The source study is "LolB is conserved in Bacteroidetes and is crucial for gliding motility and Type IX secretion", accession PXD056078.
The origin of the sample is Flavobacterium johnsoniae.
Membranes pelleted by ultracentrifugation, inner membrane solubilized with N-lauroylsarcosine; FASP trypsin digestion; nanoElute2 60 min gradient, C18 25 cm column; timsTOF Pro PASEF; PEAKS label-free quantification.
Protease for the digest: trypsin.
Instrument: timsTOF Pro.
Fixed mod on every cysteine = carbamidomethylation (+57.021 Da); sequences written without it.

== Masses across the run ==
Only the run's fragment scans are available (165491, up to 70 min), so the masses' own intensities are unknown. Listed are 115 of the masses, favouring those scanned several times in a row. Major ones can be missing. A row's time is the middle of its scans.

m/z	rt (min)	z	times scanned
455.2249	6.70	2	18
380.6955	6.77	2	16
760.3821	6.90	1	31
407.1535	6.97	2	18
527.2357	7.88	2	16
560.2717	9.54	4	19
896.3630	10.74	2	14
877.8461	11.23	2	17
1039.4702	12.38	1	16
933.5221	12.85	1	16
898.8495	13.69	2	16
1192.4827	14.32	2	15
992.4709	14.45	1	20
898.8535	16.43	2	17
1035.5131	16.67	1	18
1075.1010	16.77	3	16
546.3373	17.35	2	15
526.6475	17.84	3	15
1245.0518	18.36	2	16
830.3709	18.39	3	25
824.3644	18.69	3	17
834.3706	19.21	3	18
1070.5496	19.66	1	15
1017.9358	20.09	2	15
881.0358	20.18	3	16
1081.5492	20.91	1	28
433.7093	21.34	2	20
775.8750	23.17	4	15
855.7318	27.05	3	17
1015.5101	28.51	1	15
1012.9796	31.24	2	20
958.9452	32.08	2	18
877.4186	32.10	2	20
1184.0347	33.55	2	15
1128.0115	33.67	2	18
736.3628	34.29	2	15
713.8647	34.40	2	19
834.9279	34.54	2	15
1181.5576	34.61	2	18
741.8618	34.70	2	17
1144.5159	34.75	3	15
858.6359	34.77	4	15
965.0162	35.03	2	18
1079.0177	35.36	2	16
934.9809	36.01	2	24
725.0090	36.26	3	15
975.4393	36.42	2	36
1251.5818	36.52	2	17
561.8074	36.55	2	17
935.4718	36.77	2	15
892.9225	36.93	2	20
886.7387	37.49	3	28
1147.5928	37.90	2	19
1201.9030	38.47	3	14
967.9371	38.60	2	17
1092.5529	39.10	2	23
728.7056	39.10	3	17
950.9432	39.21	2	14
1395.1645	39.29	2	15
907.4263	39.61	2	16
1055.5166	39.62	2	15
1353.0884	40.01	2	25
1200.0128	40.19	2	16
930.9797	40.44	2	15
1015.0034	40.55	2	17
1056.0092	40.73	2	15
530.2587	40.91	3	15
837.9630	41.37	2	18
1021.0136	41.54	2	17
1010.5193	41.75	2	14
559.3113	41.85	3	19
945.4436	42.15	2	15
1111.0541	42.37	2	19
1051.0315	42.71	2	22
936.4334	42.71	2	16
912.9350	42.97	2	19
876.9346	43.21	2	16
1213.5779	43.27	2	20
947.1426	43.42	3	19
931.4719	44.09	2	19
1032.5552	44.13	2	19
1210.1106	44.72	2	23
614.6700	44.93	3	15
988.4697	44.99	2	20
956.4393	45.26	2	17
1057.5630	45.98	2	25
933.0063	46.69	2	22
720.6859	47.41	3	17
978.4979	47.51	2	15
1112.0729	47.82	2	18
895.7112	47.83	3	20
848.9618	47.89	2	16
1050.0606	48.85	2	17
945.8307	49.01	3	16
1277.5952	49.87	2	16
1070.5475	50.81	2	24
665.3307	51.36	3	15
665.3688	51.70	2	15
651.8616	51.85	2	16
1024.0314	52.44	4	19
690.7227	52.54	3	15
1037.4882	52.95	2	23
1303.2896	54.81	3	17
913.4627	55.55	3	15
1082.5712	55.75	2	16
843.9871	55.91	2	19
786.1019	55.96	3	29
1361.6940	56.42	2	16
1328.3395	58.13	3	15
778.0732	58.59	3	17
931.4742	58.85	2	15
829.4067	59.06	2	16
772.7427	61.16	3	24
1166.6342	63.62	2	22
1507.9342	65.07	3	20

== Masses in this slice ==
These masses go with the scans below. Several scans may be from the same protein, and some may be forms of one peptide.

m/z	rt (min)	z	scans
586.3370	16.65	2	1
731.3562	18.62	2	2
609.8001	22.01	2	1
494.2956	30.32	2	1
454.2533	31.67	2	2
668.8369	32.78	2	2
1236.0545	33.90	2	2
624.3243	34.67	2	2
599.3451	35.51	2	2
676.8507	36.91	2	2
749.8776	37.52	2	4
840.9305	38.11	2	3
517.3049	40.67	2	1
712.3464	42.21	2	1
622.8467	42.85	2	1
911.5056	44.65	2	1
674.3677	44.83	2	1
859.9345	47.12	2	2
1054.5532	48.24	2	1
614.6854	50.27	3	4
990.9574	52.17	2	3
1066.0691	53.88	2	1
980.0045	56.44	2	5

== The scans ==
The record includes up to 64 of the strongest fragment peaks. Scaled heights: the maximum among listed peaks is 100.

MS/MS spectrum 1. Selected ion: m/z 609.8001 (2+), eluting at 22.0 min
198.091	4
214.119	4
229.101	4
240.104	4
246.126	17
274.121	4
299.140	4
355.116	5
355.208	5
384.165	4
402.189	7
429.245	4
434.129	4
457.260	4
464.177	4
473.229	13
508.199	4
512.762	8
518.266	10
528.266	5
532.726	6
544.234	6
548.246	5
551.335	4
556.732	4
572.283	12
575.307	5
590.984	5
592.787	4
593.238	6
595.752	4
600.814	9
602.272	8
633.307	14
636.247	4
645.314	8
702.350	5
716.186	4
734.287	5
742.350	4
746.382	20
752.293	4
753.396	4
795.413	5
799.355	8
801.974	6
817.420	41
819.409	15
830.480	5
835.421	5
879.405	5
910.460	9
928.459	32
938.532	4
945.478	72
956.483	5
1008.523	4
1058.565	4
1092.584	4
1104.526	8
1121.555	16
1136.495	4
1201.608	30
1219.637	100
Peaks accounted for:
| m/z | ion |
|---|---|
| 355.208 | y3 |
| 518.266 | y4 |
| 746.382 | y6 |
| 817.420 | y7 |
| 945.478 | y8 |
| 1058.565 | y9 |
| 274.121 | b2 |
| 928.459 | y8-17 |
| 384.165 | b3-18 |
| 246.126 | a2 |
Hits: {"CIQALDYAHK": "confident"}
Source protein: Carboxyl-terminal processing peptidase-3 (Fjoh_0972, A5FLB4)

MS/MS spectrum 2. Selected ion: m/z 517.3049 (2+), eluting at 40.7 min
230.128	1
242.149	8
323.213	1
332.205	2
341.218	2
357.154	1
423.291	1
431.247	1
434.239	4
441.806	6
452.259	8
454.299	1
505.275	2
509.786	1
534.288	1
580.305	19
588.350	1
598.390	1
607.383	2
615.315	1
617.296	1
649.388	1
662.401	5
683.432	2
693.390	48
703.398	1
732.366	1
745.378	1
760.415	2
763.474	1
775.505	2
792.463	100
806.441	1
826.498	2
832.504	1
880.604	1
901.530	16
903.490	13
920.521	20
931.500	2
Peaks accounted for:
| m/z | ion |
|---|---|
| 580.305 | y4 |
| 693.390 | y5 |
| 792.463 | y6 |
| 920.521 | y7 |
| 242.149 | b2 |
| 341.218 | b3 |
| 454.299 | b4 |
| 434.239 | y3-17 |
| 903.490 | y7-17 |
| 323.213 | b3-18 |
Hits: {"IQVLEYLR": "confident"}
Source protein: Candidate polysaccharide-forming beta-glycosyltransferase Glycosyltransferase family 2 (Fjoh_3921, A5FCY6)

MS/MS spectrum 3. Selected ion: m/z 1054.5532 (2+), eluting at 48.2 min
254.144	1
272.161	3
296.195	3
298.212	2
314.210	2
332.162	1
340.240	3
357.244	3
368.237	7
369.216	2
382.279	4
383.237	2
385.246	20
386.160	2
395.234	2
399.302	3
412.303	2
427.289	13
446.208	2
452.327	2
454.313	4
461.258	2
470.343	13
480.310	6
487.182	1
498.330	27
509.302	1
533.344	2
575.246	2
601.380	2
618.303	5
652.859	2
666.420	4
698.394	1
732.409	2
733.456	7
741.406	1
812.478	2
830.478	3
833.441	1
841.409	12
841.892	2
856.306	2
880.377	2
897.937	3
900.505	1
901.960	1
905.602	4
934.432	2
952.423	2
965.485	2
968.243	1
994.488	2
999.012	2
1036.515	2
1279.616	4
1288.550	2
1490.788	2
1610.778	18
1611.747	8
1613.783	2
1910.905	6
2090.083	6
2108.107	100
Peaks accounted for:
| m/z | ion |
|---|---|
| 618.303 | y5 |
| 1036.515 | y9 |
| 1279.616 | y11 |
| 1610.778 | y14 |
| 841.409 | y15^2 |
| 897.937 | y16^2 |
| 314.210 | b3 |
| 427.289 | b4 |
| 498.330 | b5 |
| 666.420 | b7 |
| 1490.788 | b14 |
| 296.195 | b3-18 |
| 480.310 | b5-18 |
| 298.212 | LIA internal |
| 332.162 | PAY internal |
| 385.246 | SLIA internal |
| 575.246 | PAYNE internal |
Hits: {"LSLIAPAYNEGFTIEENVK": "probable"}
Source protein: Candidate polysaccharide-forming beta-glycosyltransferase Glycosyltransferase family 2 (Fjoh_3921, A5FCY6)

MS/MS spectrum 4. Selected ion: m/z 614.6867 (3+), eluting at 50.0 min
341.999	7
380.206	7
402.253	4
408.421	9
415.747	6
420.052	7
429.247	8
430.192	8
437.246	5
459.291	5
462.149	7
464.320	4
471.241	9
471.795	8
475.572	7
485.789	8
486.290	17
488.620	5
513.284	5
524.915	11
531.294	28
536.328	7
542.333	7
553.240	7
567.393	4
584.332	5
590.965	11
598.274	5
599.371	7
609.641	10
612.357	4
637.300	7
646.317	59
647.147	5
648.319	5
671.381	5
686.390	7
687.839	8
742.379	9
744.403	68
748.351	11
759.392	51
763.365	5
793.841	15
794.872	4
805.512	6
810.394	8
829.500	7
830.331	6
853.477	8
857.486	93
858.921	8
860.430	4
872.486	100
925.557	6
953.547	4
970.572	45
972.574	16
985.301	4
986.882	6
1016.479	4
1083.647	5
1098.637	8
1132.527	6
Peaks accounted for:
| m/z | ion |
|---|---|
| 402.253 | y3 |
| 531.294 | y4 |
| 646.317 | y5 |
| 759.392 | y6 |
| 380.206 | y6^2 |
| 872.486 | y7 |
| 1098.637 | y9 |
| 744.403 | b7 |
| 857.486 | b8 |
| 429.247 | b8^2 |
| 970.572 | b9 |
| 485.789 | b9^2 |
| 1083.647 | b10 |
| 542.333 | b10^2 |
| 513.284 | y4-18 |
| 742.379 | y6-17 |
| 612.357 | b6-18 |
| 953.547 | b9-17 |
| 471.241 | LIDE internal |
Hits: {"KGPIFSNLILIDEINR": "probable"}
Source protein: MoxR-like ATPase (SAMN05444388_10633, A0A1M7C4N3)

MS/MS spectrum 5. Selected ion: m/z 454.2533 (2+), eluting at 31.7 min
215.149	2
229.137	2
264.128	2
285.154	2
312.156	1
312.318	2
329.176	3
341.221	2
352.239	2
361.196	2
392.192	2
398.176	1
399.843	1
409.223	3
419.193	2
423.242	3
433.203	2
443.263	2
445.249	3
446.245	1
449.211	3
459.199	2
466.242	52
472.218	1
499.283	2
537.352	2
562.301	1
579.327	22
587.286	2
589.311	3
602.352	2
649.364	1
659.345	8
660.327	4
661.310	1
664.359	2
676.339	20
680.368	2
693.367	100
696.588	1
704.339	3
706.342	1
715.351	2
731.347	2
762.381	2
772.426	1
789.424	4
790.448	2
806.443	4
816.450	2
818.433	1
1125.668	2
Peaks accounted for:
| m/z | ion |
|---|---|
| 409.223 | y3 |
| 466.242 | y4 |
| 579.327 | y5 |
| 693.367 | y6 |
| 806.443 | y7 |
| 329.176 | b3 |
| 499.283 | b5 |
| 392.192 | y3-17 |
| 449.211 | y4-17 |
| 562.301 | y5-17 |
| 676.339 | y6-17 |
| 789.424 | y7-17 |
| 312.156 | b3-17 |
| 445.249 | p-18^2 |
| 285.154 | NIG internal |
Hits: {"TLNIGFSR": "confident"}
Source protein: MoxR-like ATPase (SAMN05444388_10633, A0A1M7C4N3)

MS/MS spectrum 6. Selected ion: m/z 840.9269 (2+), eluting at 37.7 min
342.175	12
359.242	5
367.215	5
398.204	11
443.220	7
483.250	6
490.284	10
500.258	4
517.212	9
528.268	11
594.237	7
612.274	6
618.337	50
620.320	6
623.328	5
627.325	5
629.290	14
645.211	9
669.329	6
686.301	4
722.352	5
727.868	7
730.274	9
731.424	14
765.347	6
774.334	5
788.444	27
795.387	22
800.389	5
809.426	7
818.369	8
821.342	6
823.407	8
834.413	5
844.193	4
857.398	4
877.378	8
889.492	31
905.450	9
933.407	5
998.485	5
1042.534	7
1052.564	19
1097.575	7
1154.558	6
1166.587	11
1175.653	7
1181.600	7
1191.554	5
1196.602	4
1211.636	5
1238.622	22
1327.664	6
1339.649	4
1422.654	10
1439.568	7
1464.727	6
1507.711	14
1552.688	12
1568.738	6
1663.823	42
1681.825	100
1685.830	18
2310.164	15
Peaks accounted for:
| m/z | ion |
|---|---|
| 359.242 | y3 |
| 490.284 | y4 |
| 618.337 | y6 |
| 731.424 | y7 |
| 788.444 | y8 |
| 889.492 | y9 |
| 1052.564 | y10 |
| 1181.600 | y11 |
| 1238.622 | y12 |
| 1339.649 | y13 |
| 342.175 | b3 |
| 443.220 | b4 |
| 629.290 | b6 |
| 1191.554 | b12 |
| 612.274 | b6-17 |
| 774.334 | b7-18 |
| 933.407 | b9-17 |
Hits: {"INNTGEYTGIGAMIAR": "confident"}
Source protein: Carboxyl-terminal processing peptidase-3 (Fjoh_0972, A5FLB4)

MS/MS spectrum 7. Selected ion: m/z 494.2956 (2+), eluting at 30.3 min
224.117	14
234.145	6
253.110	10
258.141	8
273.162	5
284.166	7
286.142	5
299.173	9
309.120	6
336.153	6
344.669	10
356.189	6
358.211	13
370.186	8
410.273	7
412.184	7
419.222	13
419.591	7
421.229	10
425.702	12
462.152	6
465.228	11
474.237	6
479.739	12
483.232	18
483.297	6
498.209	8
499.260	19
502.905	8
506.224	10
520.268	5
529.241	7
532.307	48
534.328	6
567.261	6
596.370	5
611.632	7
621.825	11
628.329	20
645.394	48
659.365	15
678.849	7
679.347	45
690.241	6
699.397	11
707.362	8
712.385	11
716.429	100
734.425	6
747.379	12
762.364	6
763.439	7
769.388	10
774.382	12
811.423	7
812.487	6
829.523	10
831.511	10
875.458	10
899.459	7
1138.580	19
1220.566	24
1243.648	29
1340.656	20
Peaks accounted for:
| m/z | ion |
|---|---|
| 234.145 | y2 |
| 419.222 | y4 |
| 532.307 | y5 |
| 645.394 | y6 |
| 716.429 | y7 |
| 829.523 | y8 |
| 258.141 | y5-17^2 |
| 699.397 | y7-17 |
| 812.487 | y8-17 |
| 299.173 | LNA internal |
Hits: {"ASIAILNASK": "confident"}
Source protein: MoxR-like ATPase (SAMN05444388_10633, A0A1M7C4N3)

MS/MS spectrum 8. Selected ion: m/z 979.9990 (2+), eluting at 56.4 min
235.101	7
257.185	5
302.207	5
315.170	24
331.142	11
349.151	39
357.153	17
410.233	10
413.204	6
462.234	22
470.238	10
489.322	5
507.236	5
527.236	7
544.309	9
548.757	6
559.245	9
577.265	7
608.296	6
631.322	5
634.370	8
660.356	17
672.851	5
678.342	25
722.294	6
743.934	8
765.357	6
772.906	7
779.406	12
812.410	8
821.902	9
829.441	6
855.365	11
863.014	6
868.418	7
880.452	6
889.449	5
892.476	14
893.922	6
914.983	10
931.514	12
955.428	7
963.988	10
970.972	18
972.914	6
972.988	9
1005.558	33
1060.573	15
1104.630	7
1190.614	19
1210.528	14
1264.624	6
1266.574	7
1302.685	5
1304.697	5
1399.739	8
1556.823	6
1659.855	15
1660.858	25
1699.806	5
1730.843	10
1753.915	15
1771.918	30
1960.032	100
Peaks accounted for:
| m/z | ion |
|---|---|
| 678.342 | y6 |
| 779.406 | y7 |
| 892.476 | y8 |
| 1005.558 | y9 |
| 1104.630 | y10 |
| 349.151 | b3 |
| 462.234 | b4 |
| 577.265 | b5 |
| 855.365 | b7 |
| 544.309 | y10-17^2 |
| 331.142 | b3-18 |
| 559.245 | b5-18 |
| 1264.624 | b11-17 |
| 970.972 | p-18^2 |
Hits: {"NSFIDYDVLLTSEFAPK": "confident"}
Source protein: Candidate polysaccharide-forming beta-glycosyltransferase Glycosyltransferase family 2 (Fjoh_3921, A5FCY6)

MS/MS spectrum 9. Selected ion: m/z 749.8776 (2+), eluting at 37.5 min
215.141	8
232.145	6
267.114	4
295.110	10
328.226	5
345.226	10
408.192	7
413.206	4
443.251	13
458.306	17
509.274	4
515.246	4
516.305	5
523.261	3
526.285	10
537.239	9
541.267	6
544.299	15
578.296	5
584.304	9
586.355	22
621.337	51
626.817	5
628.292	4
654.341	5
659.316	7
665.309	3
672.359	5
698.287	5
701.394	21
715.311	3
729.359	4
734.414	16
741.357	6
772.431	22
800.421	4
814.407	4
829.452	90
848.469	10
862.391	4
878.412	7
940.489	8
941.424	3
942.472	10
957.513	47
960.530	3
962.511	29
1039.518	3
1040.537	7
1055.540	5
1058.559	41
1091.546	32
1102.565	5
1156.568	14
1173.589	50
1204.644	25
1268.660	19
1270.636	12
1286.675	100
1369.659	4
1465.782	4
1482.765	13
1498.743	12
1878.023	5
Peaks accounted for:
| m/z | ion |
|---|---|
| 621.337 | y5 |
| 734.414 | y6 |
| 848.469 | y7 |
| 962.511 | y8 |
| 1091.546 | y9 |
| 1204.644 | y10 |
| 295.110 | b2 |
| 408.192 | b3 |
| 537.239 | b4 |
| 878.412 | b7 |
| 267.114 | a2 |
| 741.357 | p-17^2 |
| 1498.743 | p |
Hits: {"YMLENNLPYSVR": "confident"}
Source protein: Candidate polysaccharide-forming beta-glycosyltransferase Glycosyltransferase family 2 (Fjoh_3921, A5FCY6)

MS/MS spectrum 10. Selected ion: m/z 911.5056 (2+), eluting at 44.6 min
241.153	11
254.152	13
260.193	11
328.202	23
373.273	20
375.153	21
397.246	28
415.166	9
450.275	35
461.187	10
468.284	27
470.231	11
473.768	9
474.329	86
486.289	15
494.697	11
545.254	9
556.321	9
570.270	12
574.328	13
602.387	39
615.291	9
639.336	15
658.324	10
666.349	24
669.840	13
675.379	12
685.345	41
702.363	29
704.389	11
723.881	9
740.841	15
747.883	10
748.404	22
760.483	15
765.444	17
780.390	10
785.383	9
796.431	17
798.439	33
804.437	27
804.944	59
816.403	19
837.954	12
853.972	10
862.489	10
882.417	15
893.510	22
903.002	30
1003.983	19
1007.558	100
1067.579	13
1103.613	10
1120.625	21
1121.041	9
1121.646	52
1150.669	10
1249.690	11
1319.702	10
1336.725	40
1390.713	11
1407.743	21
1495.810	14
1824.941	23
Peaks accounted for:
| m/z | ion |
|---|---|
| 260.193 | y2 |
| 474.329 | y4 |
| 602.387 | y5 |
| 765.444 | y6 |
| 893.510 | y7 |
| 1007.558 | y8 |
| 1120.625 | y9 |
| 1249.690 | y10 |
| 1336.725 | y11 |
| 1407.743 | y12 |
| 704.389 | y12^2 |
| 747.883 | y13^2 |
| 804.437 | y14^2 |
| 486.289 | b5 |
| 702.363 | b7 |
| 1103.613 | y9-17 |
| 1319.702 | y11-17 |
| 1390.713 | y12-17 |
| 397.246 | b4-18 |
| 468.284 | b5-18 |
| 903.002 | p-17^2 |
| 375.153 | SASE internal |
Hits: {"TILSASEINQYQTLIK": "confident"}
Source protein: MoxR-like ATPase (SAMN05444388_10633, A0A1M7C4N3)

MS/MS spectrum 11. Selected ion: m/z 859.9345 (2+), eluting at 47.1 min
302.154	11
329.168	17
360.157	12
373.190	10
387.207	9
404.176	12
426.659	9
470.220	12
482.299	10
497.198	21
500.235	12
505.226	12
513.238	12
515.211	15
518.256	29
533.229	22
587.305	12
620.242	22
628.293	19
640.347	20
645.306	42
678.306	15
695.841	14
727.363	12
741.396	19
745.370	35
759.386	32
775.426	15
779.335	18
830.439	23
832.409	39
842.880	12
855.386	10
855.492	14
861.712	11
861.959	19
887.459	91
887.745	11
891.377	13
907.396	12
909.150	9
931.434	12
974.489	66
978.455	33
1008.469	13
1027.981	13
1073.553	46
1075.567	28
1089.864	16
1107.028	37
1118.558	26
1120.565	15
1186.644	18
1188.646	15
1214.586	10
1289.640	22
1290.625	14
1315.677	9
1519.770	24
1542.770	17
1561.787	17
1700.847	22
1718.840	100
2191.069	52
Peaks accounted for:
| m/z | ion |
|---|---|
| 518.256 | y4 |
| 759.386 | y6 |
| 830.439 | y7 |
| 887.459 | y8 |
| 974.489 | y9 |
| 1186.644 | y11 |
| 1315.677 | y12 |
| 404.176 | b5 |
| 533.229 | b6 |
| 745.370 | b8 |
| 832.409 | b9 |
| 1073.553 | b12 |
| 741.396 | y6-18 |
| 1542.770 | y15-18 |
| 515.211 | b6-18 |
| 628.293 | b7-18 |
| 727.363 | b8-18 |
| 505.226 | a6 |
Hits: {"SASASEIVSGALQDLDR": "confident"}
Source protein: Carboxyl-terminal processing peptidase-3 (Fjoh_0972, A5FLB4)

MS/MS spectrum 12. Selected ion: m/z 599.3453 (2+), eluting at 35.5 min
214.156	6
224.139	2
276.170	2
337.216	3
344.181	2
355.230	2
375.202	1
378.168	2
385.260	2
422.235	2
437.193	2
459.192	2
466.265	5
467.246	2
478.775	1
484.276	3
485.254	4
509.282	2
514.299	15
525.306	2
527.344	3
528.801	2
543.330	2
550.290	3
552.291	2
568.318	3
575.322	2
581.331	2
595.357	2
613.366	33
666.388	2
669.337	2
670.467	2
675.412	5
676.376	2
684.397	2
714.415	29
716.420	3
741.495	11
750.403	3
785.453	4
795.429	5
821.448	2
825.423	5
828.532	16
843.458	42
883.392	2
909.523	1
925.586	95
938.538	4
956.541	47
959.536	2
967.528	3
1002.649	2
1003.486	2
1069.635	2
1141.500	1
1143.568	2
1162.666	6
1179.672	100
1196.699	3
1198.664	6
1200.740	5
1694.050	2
Peaks accounted for:
| m/z | ion |
|---|---|
| 385.260 | y3 |
| 514.299 | y4 |
| 613.366 | y5 |
| 714.415 | y6 |
| 843.458 | y7 |
| 422.235 | y7^2 |
| 956.541 | y8 |
| 478.775 | y8^2 |
| 1069.635 | y9 |
| 355.230 | b3 |
| 484.276 | b4 |
| 684.397 | b6 |
| 595.357 | y5-18 |
| 938.538 | y8-18 |
| 224.139 | b2-18 |
| 466.265 | b4-18 |
| 467.246 | b4-17 |
| 666.388 | b6-18 |
| 795.429 | b7-18 |
| 214.156 | a2 |
| 344.181 | IET internal |
Hits: {"QIIETVEIPR": "confident"}
Source protein: MoxR-like ATPase (SAMN05444388_10633, A0A1M7C4N3)

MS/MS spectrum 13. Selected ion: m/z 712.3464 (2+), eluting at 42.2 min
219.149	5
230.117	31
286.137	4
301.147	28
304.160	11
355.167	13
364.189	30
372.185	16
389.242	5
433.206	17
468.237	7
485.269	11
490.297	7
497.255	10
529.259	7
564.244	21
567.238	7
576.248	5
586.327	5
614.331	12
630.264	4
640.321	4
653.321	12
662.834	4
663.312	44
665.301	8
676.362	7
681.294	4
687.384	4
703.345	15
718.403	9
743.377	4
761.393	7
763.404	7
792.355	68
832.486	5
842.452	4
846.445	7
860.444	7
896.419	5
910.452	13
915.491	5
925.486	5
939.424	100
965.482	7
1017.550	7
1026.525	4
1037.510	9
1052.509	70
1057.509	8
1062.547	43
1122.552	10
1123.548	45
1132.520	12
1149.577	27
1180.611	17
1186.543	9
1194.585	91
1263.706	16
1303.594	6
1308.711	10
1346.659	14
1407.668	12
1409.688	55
Peaks accounted for:
| m/z | ion |
|---|---|
| 304.160 | y2 |
| 433.206 | y3 |
| 564.244 | y4 |
| 663.312 | y5 |
| 792.355 | y6 |
| 939.424 | y7 |
| 1052.509 | y8 |
| 1123.548 | y9 |
| 1194.585 | y10 |
| 230.117 | b2 |
| 301.147 | b3 |
| 372.185 | b4 |
| 485.269 | b5 |
| 761.393 | b7 |
| 860.444 | b8 |
| 653.321 | y11-17^2 |
| 355.167 | b4-17 |
| 468.237 | b5-17 |
| 614.331 | b6-18 |
| 743.377 | b7-18 |
| 842.452 | b8-18 |
| 703.345 | p-18^2 |
Hits: {"TQAALFEVMEER": "confident"}
Source protein: MoxR-like ATPase (SAMN05444388_10633, A0A1M7C4N3)

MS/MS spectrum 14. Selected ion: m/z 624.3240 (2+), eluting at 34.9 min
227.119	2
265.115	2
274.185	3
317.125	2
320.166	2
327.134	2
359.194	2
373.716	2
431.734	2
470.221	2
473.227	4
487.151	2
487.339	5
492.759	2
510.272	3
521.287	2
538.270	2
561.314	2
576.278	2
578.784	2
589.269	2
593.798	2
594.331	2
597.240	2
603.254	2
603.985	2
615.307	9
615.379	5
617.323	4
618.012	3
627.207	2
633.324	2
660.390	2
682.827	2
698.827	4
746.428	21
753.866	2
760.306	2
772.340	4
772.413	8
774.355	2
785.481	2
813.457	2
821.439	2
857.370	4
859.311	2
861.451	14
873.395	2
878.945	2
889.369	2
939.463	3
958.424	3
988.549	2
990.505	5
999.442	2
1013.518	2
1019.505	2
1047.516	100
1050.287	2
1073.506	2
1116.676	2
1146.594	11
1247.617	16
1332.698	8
Peaks accounted for:
| m/z | ion |
|---|---|
| 274.185 | y2 |
| 615.379 | y5 |
| 746.428 | y6 |
| 373.716 | y6^2 |
| 861.451 | y7 |
| 990.505 | y8 |
| 1047.516 | y9 |
| 1146.594 | y10 |
| 1073.506 | b10 |
| 857.370 | b8-18 |
| 615.307 | p-18^2 |
Hits: {"TVGEDMELVVR": "confident"}
Source protein: Candidate polysaccharide-forming beta-glycosyltransferase Glycosyltransferase family 2 (Fjoh_3921, A5FCY6)

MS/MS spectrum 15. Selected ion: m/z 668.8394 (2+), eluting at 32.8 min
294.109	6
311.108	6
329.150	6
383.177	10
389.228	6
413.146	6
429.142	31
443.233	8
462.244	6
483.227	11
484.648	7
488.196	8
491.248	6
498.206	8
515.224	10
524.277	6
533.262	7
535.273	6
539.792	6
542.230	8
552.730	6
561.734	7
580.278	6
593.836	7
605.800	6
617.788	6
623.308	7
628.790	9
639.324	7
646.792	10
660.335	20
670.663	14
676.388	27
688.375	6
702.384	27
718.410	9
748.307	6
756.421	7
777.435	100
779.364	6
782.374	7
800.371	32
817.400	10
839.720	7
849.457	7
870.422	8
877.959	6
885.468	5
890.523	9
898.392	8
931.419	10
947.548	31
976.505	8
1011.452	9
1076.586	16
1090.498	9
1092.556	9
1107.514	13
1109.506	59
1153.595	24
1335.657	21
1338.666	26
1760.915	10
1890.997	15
Peaks accounted for:
| m/z | ion |
|---|---|
| 676.388 | y6 |
| 777.435 | y7 |
| 389.228 | y7^2 |
| 890.523 | y8 |
| 947.548 | y9 |
| 1076.586 | y10 |
| 748.307 | b7 |
| 429.142 | b4-18 |
| 542.230 | b5-18 |
| 660.335 | p-17^2 |
Hits: {"EMEGITSSEIIK": "confident"}
Source protein: MoxR-like ATPase (SAMN05444388_10633, A0A1M7C4N3)

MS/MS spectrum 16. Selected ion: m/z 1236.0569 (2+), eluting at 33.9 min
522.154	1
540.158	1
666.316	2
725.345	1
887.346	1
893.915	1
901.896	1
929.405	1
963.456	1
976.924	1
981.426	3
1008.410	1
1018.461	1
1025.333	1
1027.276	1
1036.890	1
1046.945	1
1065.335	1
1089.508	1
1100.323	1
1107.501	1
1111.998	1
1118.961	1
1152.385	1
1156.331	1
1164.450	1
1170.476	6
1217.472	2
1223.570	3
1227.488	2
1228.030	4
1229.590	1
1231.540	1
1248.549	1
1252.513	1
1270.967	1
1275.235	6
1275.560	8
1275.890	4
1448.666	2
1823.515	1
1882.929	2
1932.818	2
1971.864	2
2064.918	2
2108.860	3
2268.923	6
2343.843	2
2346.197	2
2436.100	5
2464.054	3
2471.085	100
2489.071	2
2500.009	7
Peaks accounted for:
| m/z | ion |
|---|---|
| 666.316 | y5 |
| 1223.570 | y10 |
| 1248.549 | b11 |
| 1448.666 | y12-17 |
| 887.346 | b8-18 |
| 2471.085 | p |
Hits: {"MDDINTSQTEITNENVNFETR": "possible"}
Source protein: MoxR-like ATPase (SAMN05444388_10633, A0A1M7C4N3), if the peptide is right

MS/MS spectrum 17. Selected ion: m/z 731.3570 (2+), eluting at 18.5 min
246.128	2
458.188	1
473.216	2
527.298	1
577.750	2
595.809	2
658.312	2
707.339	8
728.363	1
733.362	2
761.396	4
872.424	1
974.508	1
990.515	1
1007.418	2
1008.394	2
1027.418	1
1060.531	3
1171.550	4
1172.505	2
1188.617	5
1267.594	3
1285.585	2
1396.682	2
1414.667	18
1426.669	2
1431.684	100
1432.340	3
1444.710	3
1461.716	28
Compared with scan 1, the neutral mass is about 243.11 Da heavier. Shifted by that mass: scan 1's y4 to 761.396 (y6 here), y7 to 1060.531 (y9 here), y8 to 1188.617 (y10 here).
Peaks accounted for:
| m/z | ion |
|---|---|
| 527.298 | y4 |
| 761.396 | y6 |
| 1060.531 | y9 |
| 1188.617 | y10 |
| 473.216 | b4 |
| 658.312 | b11^2 |
| 246.128 | a2 |
| 1461.716 | p |
Hits: {"CIQALDYAHKDK": "probable"}
Source protein: Carboxyl-terminal processing peptidase-3 (Fjoh_0972, A5FLB4)

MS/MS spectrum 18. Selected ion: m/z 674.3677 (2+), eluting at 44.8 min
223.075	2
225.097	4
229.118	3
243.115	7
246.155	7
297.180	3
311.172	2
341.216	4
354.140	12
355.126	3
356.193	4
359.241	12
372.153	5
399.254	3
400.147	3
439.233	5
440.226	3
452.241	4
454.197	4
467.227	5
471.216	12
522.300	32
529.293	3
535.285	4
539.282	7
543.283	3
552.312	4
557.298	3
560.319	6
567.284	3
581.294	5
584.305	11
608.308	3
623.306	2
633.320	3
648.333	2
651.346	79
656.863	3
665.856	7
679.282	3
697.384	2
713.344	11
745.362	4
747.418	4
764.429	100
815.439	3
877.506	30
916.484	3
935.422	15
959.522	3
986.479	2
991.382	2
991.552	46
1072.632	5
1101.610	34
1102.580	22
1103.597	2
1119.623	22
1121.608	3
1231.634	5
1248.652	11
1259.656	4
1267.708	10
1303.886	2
Peaks accounted for:
| m/z | ion |
|---|---|
| 246.155 | y2 |
| 359.241 | y3 |
| 522.300 | y4 |
| 651.346 | y5 |
| 764.429 | y6 |
| 877.506 | y7 |
| 991.552 | y8 |
| 1119.623 | y9 |
| 560.319 | y9^2 |
| 1248.652 | y10 |
| 229.118 | b2 |
| 471.216 | b4 |
| 584.305 | b5 |
| 697.384 | b6 |
| 1102.580 | b9 |
| 747.418 | y6-17 |
| 1101.610 | y9-18 |
| 1231.634 | y10-17 |
| 454.197 | b4-17 |
| 567.284 | b5-17 |
| 665.856 | p-17^2 |
| 341.216 | NLL internal |
| 354.140 | EQN-18 internal |
| 356.193 | QNL internal |
| 372.153 | EQN internal |
Hits: {"VEQNLLEYIAR": "confident"}
Source protein: MoxR-like ATPase (SAMN05444388_10633, A0A1M7C4N3)

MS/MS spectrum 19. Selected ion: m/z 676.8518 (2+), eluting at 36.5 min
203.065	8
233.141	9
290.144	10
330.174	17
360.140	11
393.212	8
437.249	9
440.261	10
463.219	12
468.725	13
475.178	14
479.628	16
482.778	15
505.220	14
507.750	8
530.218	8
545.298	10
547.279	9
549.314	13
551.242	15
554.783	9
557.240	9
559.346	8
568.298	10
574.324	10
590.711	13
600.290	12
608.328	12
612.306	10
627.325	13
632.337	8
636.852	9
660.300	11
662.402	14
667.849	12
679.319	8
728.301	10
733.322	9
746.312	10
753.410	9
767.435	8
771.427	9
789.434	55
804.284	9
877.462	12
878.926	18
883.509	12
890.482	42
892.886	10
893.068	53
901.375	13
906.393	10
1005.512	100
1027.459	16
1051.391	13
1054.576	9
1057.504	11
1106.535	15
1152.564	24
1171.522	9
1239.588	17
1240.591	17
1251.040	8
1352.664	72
Peaks accounted for:
| m/z | ion |
|---|---|
| 559.346 | y5 |
| 789.434 | y7 |
| 890.482 | y8 |
| 1005.512 | y9 |
| 1152.564 | y10 |
| 1239.588 | y11 |
| 463.219 | b4 |
| 771.427 | y7-18 |
| 667.849 | p-18^2 |
| 360.140 | ETE internal |
| 1240.591 | y11 13C |
Hits: {"ISFDTETEVALK": "confident"}
Source protein: Carboxyl-terminal processing peptidase-3 (Fjoh_0972, A5FLB4)

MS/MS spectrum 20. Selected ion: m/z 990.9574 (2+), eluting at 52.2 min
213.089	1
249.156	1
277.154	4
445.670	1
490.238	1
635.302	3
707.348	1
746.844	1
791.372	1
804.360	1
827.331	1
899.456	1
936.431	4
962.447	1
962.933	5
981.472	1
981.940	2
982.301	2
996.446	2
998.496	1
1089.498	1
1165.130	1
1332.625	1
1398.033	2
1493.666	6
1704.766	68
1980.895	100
Peaks accounted for:
| m/z | ion |
|---|---|
| 635.302 | y5 |
| 936.431 | y8 |
| 746.844 | y12^2 |
| 804.360 | y13^2 |
| 1704.766 | y14 |
| 277.154 | b2 |
| 249.156 | a2 |
| 981.940 | p-18^2 |
| 1980.895 | p |
Hits: {"YIPDPLCWTEAPEDFK": "probable"}
Source protein: Candidate polysaccharide-forming beta-glycosyltransferase Glycosyltransferase family 2 (Fjoh_3921, A5FCY6)

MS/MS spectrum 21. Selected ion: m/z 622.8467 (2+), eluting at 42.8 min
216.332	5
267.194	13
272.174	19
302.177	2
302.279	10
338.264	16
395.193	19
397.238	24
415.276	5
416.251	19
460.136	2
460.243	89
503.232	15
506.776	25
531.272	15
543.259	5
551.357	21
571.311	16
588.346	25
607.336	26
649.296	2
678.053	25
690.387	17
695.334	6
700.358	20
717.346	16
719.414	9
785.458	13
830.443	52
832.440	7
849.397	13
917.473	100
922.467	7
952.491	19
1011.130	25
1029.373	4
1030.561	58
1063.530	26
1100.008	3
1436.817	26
Peaks accounted for:
| m/z | ion |
|---|---|
| 460.243 | y4 |
| 531.272 | y5 |
| 830.443 | y7 |
| 917.473 | y8 |
| 1030.561 | y9 |
| 785.458 | b7 |
| 506.776 | y9-18^2 |
Hits: {"TIISIWAPESK": "confident"}
Source protein: DUF3307 domain-containing protein (SAMN05444388_10650, A0A1M5PUY3)

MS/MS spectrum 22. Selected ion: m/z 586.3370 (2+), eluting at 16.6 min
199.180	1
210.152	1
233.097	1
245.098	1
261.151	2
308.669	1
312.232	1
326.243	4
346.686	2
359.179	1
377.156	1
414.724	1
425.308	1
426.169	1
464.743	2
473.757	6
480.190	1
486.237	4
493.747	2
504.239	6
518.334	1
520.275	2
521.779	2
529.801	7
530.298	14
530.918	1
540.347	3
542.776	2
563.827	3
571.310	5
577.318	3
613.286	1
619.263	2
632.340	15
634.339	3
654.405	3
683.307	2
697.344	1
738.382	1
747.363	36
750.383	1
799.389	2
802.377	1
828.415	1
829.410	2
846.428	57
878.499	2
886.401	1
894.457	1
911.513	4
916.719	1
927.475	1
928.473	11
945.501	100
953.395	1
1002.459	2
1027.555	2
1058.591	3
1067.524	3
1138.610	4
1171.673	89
Peaks accounted for:
| m/z | ion |
|---|---|
| 261.151 | y3 |
| 504.239 | y5 |
| 632.340 | y6 |
| 747.363 | y7 |
| 846.428 | y8 |
| 945.501 | y9 |
| 1058.591 | y10 |
| 529.801 | y10^2 |
| 326.243 | b3 |
| 425.308 | b4 |
| 540.347 | b5 |
| 911.513 | b8 |
| 486.237 | y5-18 |
| 828.415 | y8-18 |
| 829.410 | y8-17 |
| 927.475 | y9-18 |
| 928.473 | y9-17 |
| 464.743 | y9-17^2 |
| 199.180 | a2 |
| 1171.673 | p |
Hits: {"LIVVDKENGGK": "confident"}
Source protein: Candidate polysaccharide-forming beta-glycosyltransferase Glycosyltransferase family 2 (Fjoh_3921, A5FCY6)

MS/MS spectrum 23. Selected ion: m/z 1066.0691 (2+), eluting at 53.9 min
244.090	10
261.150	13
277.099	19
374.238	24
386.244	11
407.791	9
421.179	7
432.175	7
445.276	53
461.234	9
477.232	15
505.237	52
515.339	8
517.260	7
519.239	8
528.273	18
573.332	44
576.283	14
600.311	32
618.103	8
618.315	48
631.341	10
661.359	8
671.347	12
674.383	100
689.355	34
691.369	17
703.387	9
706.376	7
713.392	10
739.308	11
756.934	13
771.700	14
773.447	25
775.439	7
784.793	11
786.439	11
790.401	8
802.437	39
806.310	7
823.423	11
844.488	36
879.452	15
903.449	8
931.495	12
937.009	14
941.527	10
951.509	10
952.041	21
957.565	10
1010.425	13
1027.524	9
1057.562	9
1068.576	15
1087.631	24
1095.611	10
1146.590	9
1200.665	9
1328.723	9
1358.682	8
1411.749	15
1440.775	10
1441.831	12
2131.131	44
Peaks accounted for: no ion series assigned
Hits: unassigned

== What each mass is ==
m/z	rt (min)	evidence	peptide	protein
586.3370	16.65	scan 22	LIVVDKENGGK	Candidate polysaccharide-forming beta-glycosyltransferase Glycosyltransferase family 2 (A5FCY6)
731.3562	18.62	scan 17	CIQALDYAHKDK	Carboxyl-terminal processing peptidase-3 (A5FLB4)
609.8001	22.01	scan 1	CIQALDYAHK	Carboxyl-terminal processing peptidase-3 (A5FLB4)
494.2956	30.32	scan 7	ASIAILNASK	MoxR-like ATPase (A0A1M7C4N3)
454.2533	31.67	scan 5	TLNIGFSR	MoxR-like ATPase (A0A1M7C4N3)
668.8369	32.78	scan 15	EMEGITSSEIIK	MoxR-like ATPase (A0A1M7C4N3)
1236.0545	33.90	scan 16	MDDINTSQTEITNENVNFETR (uncertain)	MoxR-like ATPase (A0A1M7C4N3), if the peptide is right
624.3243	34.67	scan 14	TVGEDMELVVR	Candidate polysaccharide-forming beta-glycosyltransferase Glycosyltransferase family 2 (A5FCY6)
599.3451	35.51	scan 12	QIIETVEIPR	MoxR-like ATPase (A0A1M7C4N3)
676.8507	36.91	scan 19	ISFDTETEVALK	Carboxyl-terminal processing peptidase-3 (A5FLB4)
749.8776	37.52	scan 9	YMLENNLPYSVR	Candidate polysaccharide-forming beta-glycosyltransferase Glycosyltransferase family 2 (A5FCY6)
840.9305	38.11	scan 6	INNTGEYTGIGAMIAR	Carboxyl-terminal processing peptidase-3 (A5FLB4)
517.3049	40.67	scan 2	IQVLEYLR	Candidate polysaccharide-forming beta-glycosyltransferase Glycosyltransferase family 2 (A5FCY6)
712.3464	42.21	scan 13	TQAALFEVMEER	MoxR-like ATPase (A0A1M7C4N3)
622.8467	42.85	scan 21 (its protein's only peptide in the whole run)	TIISIWAPESK	DUF3307 domain-containing protein (A0A1M5PUY3) (rests on one peptide)
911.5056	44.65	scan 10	TILSASEINQYQTLIK	MoxR-like ATPase (A0A1M7C4N3)
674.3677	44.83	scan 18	VEQNLLEYIAR	MoxR-like ATPase (A0A1M7C4N3)
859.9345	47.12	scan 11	SASASEIVSGALQDLDR	Carboxyl-terminal processing peptidase-3 (A5FLB4)
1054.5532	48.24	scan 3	LSLIAPAYNEGFTIEENVK	Candidate polysaccharide-forming beta-glycosyltransferase Glycosyltransferase family 2 (A5FCY6)
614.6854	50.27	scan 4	KGPIFSNLILIDEINR	MoxR-like ATPase (A0A1M7C4N3)
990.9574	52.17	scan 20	YIPDPLCWTEAPEDFK	Candidate polysaccharide-forming beta-glycosyltransferase Glycosyltransferase family 2 (A5FCY6)
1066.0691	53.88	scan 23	unknown	-
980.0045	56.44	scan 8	NSFIDYDVLLTSEFAPK	Candidate polysaccharide-forming beta-glycosyltransferase Glycosyltransferase family 2 (A5FCY6)

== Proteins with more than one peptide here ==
- Scans 1, 6, 11, 17 and 19: 5 peptides of Carboxyl-terminal processing peptidase-3 (Fjoh_0972, A5FLB4). These scans cover residues 88-103, 287-303, 343-354 and 445-456 of its 545 residues.
- Scans 2, 3, 8, 9, 14, 20 and 22: 7 peptides of Candidate polysaccharide-forming beta-glycosyltransferase Glycosyltransferase family 2 (Fjoh_3921, A5FCY6). These scans cover residues 48-83, 146-156, 234-241, 281-291 and 295-322 of its 477 residues.
- Scans 4, 5, 7, 10, 12, 13, 15 and 18: 8 peptides of MoxR-like ATPase (SAMN05444388_10633, A0A1M7C4N3). These scans cover residues 82-89, 118-133, 138-149, 224-239, 243-253, 272-281 and 316-337 of its 337 residues. Scan 16 may belong here too.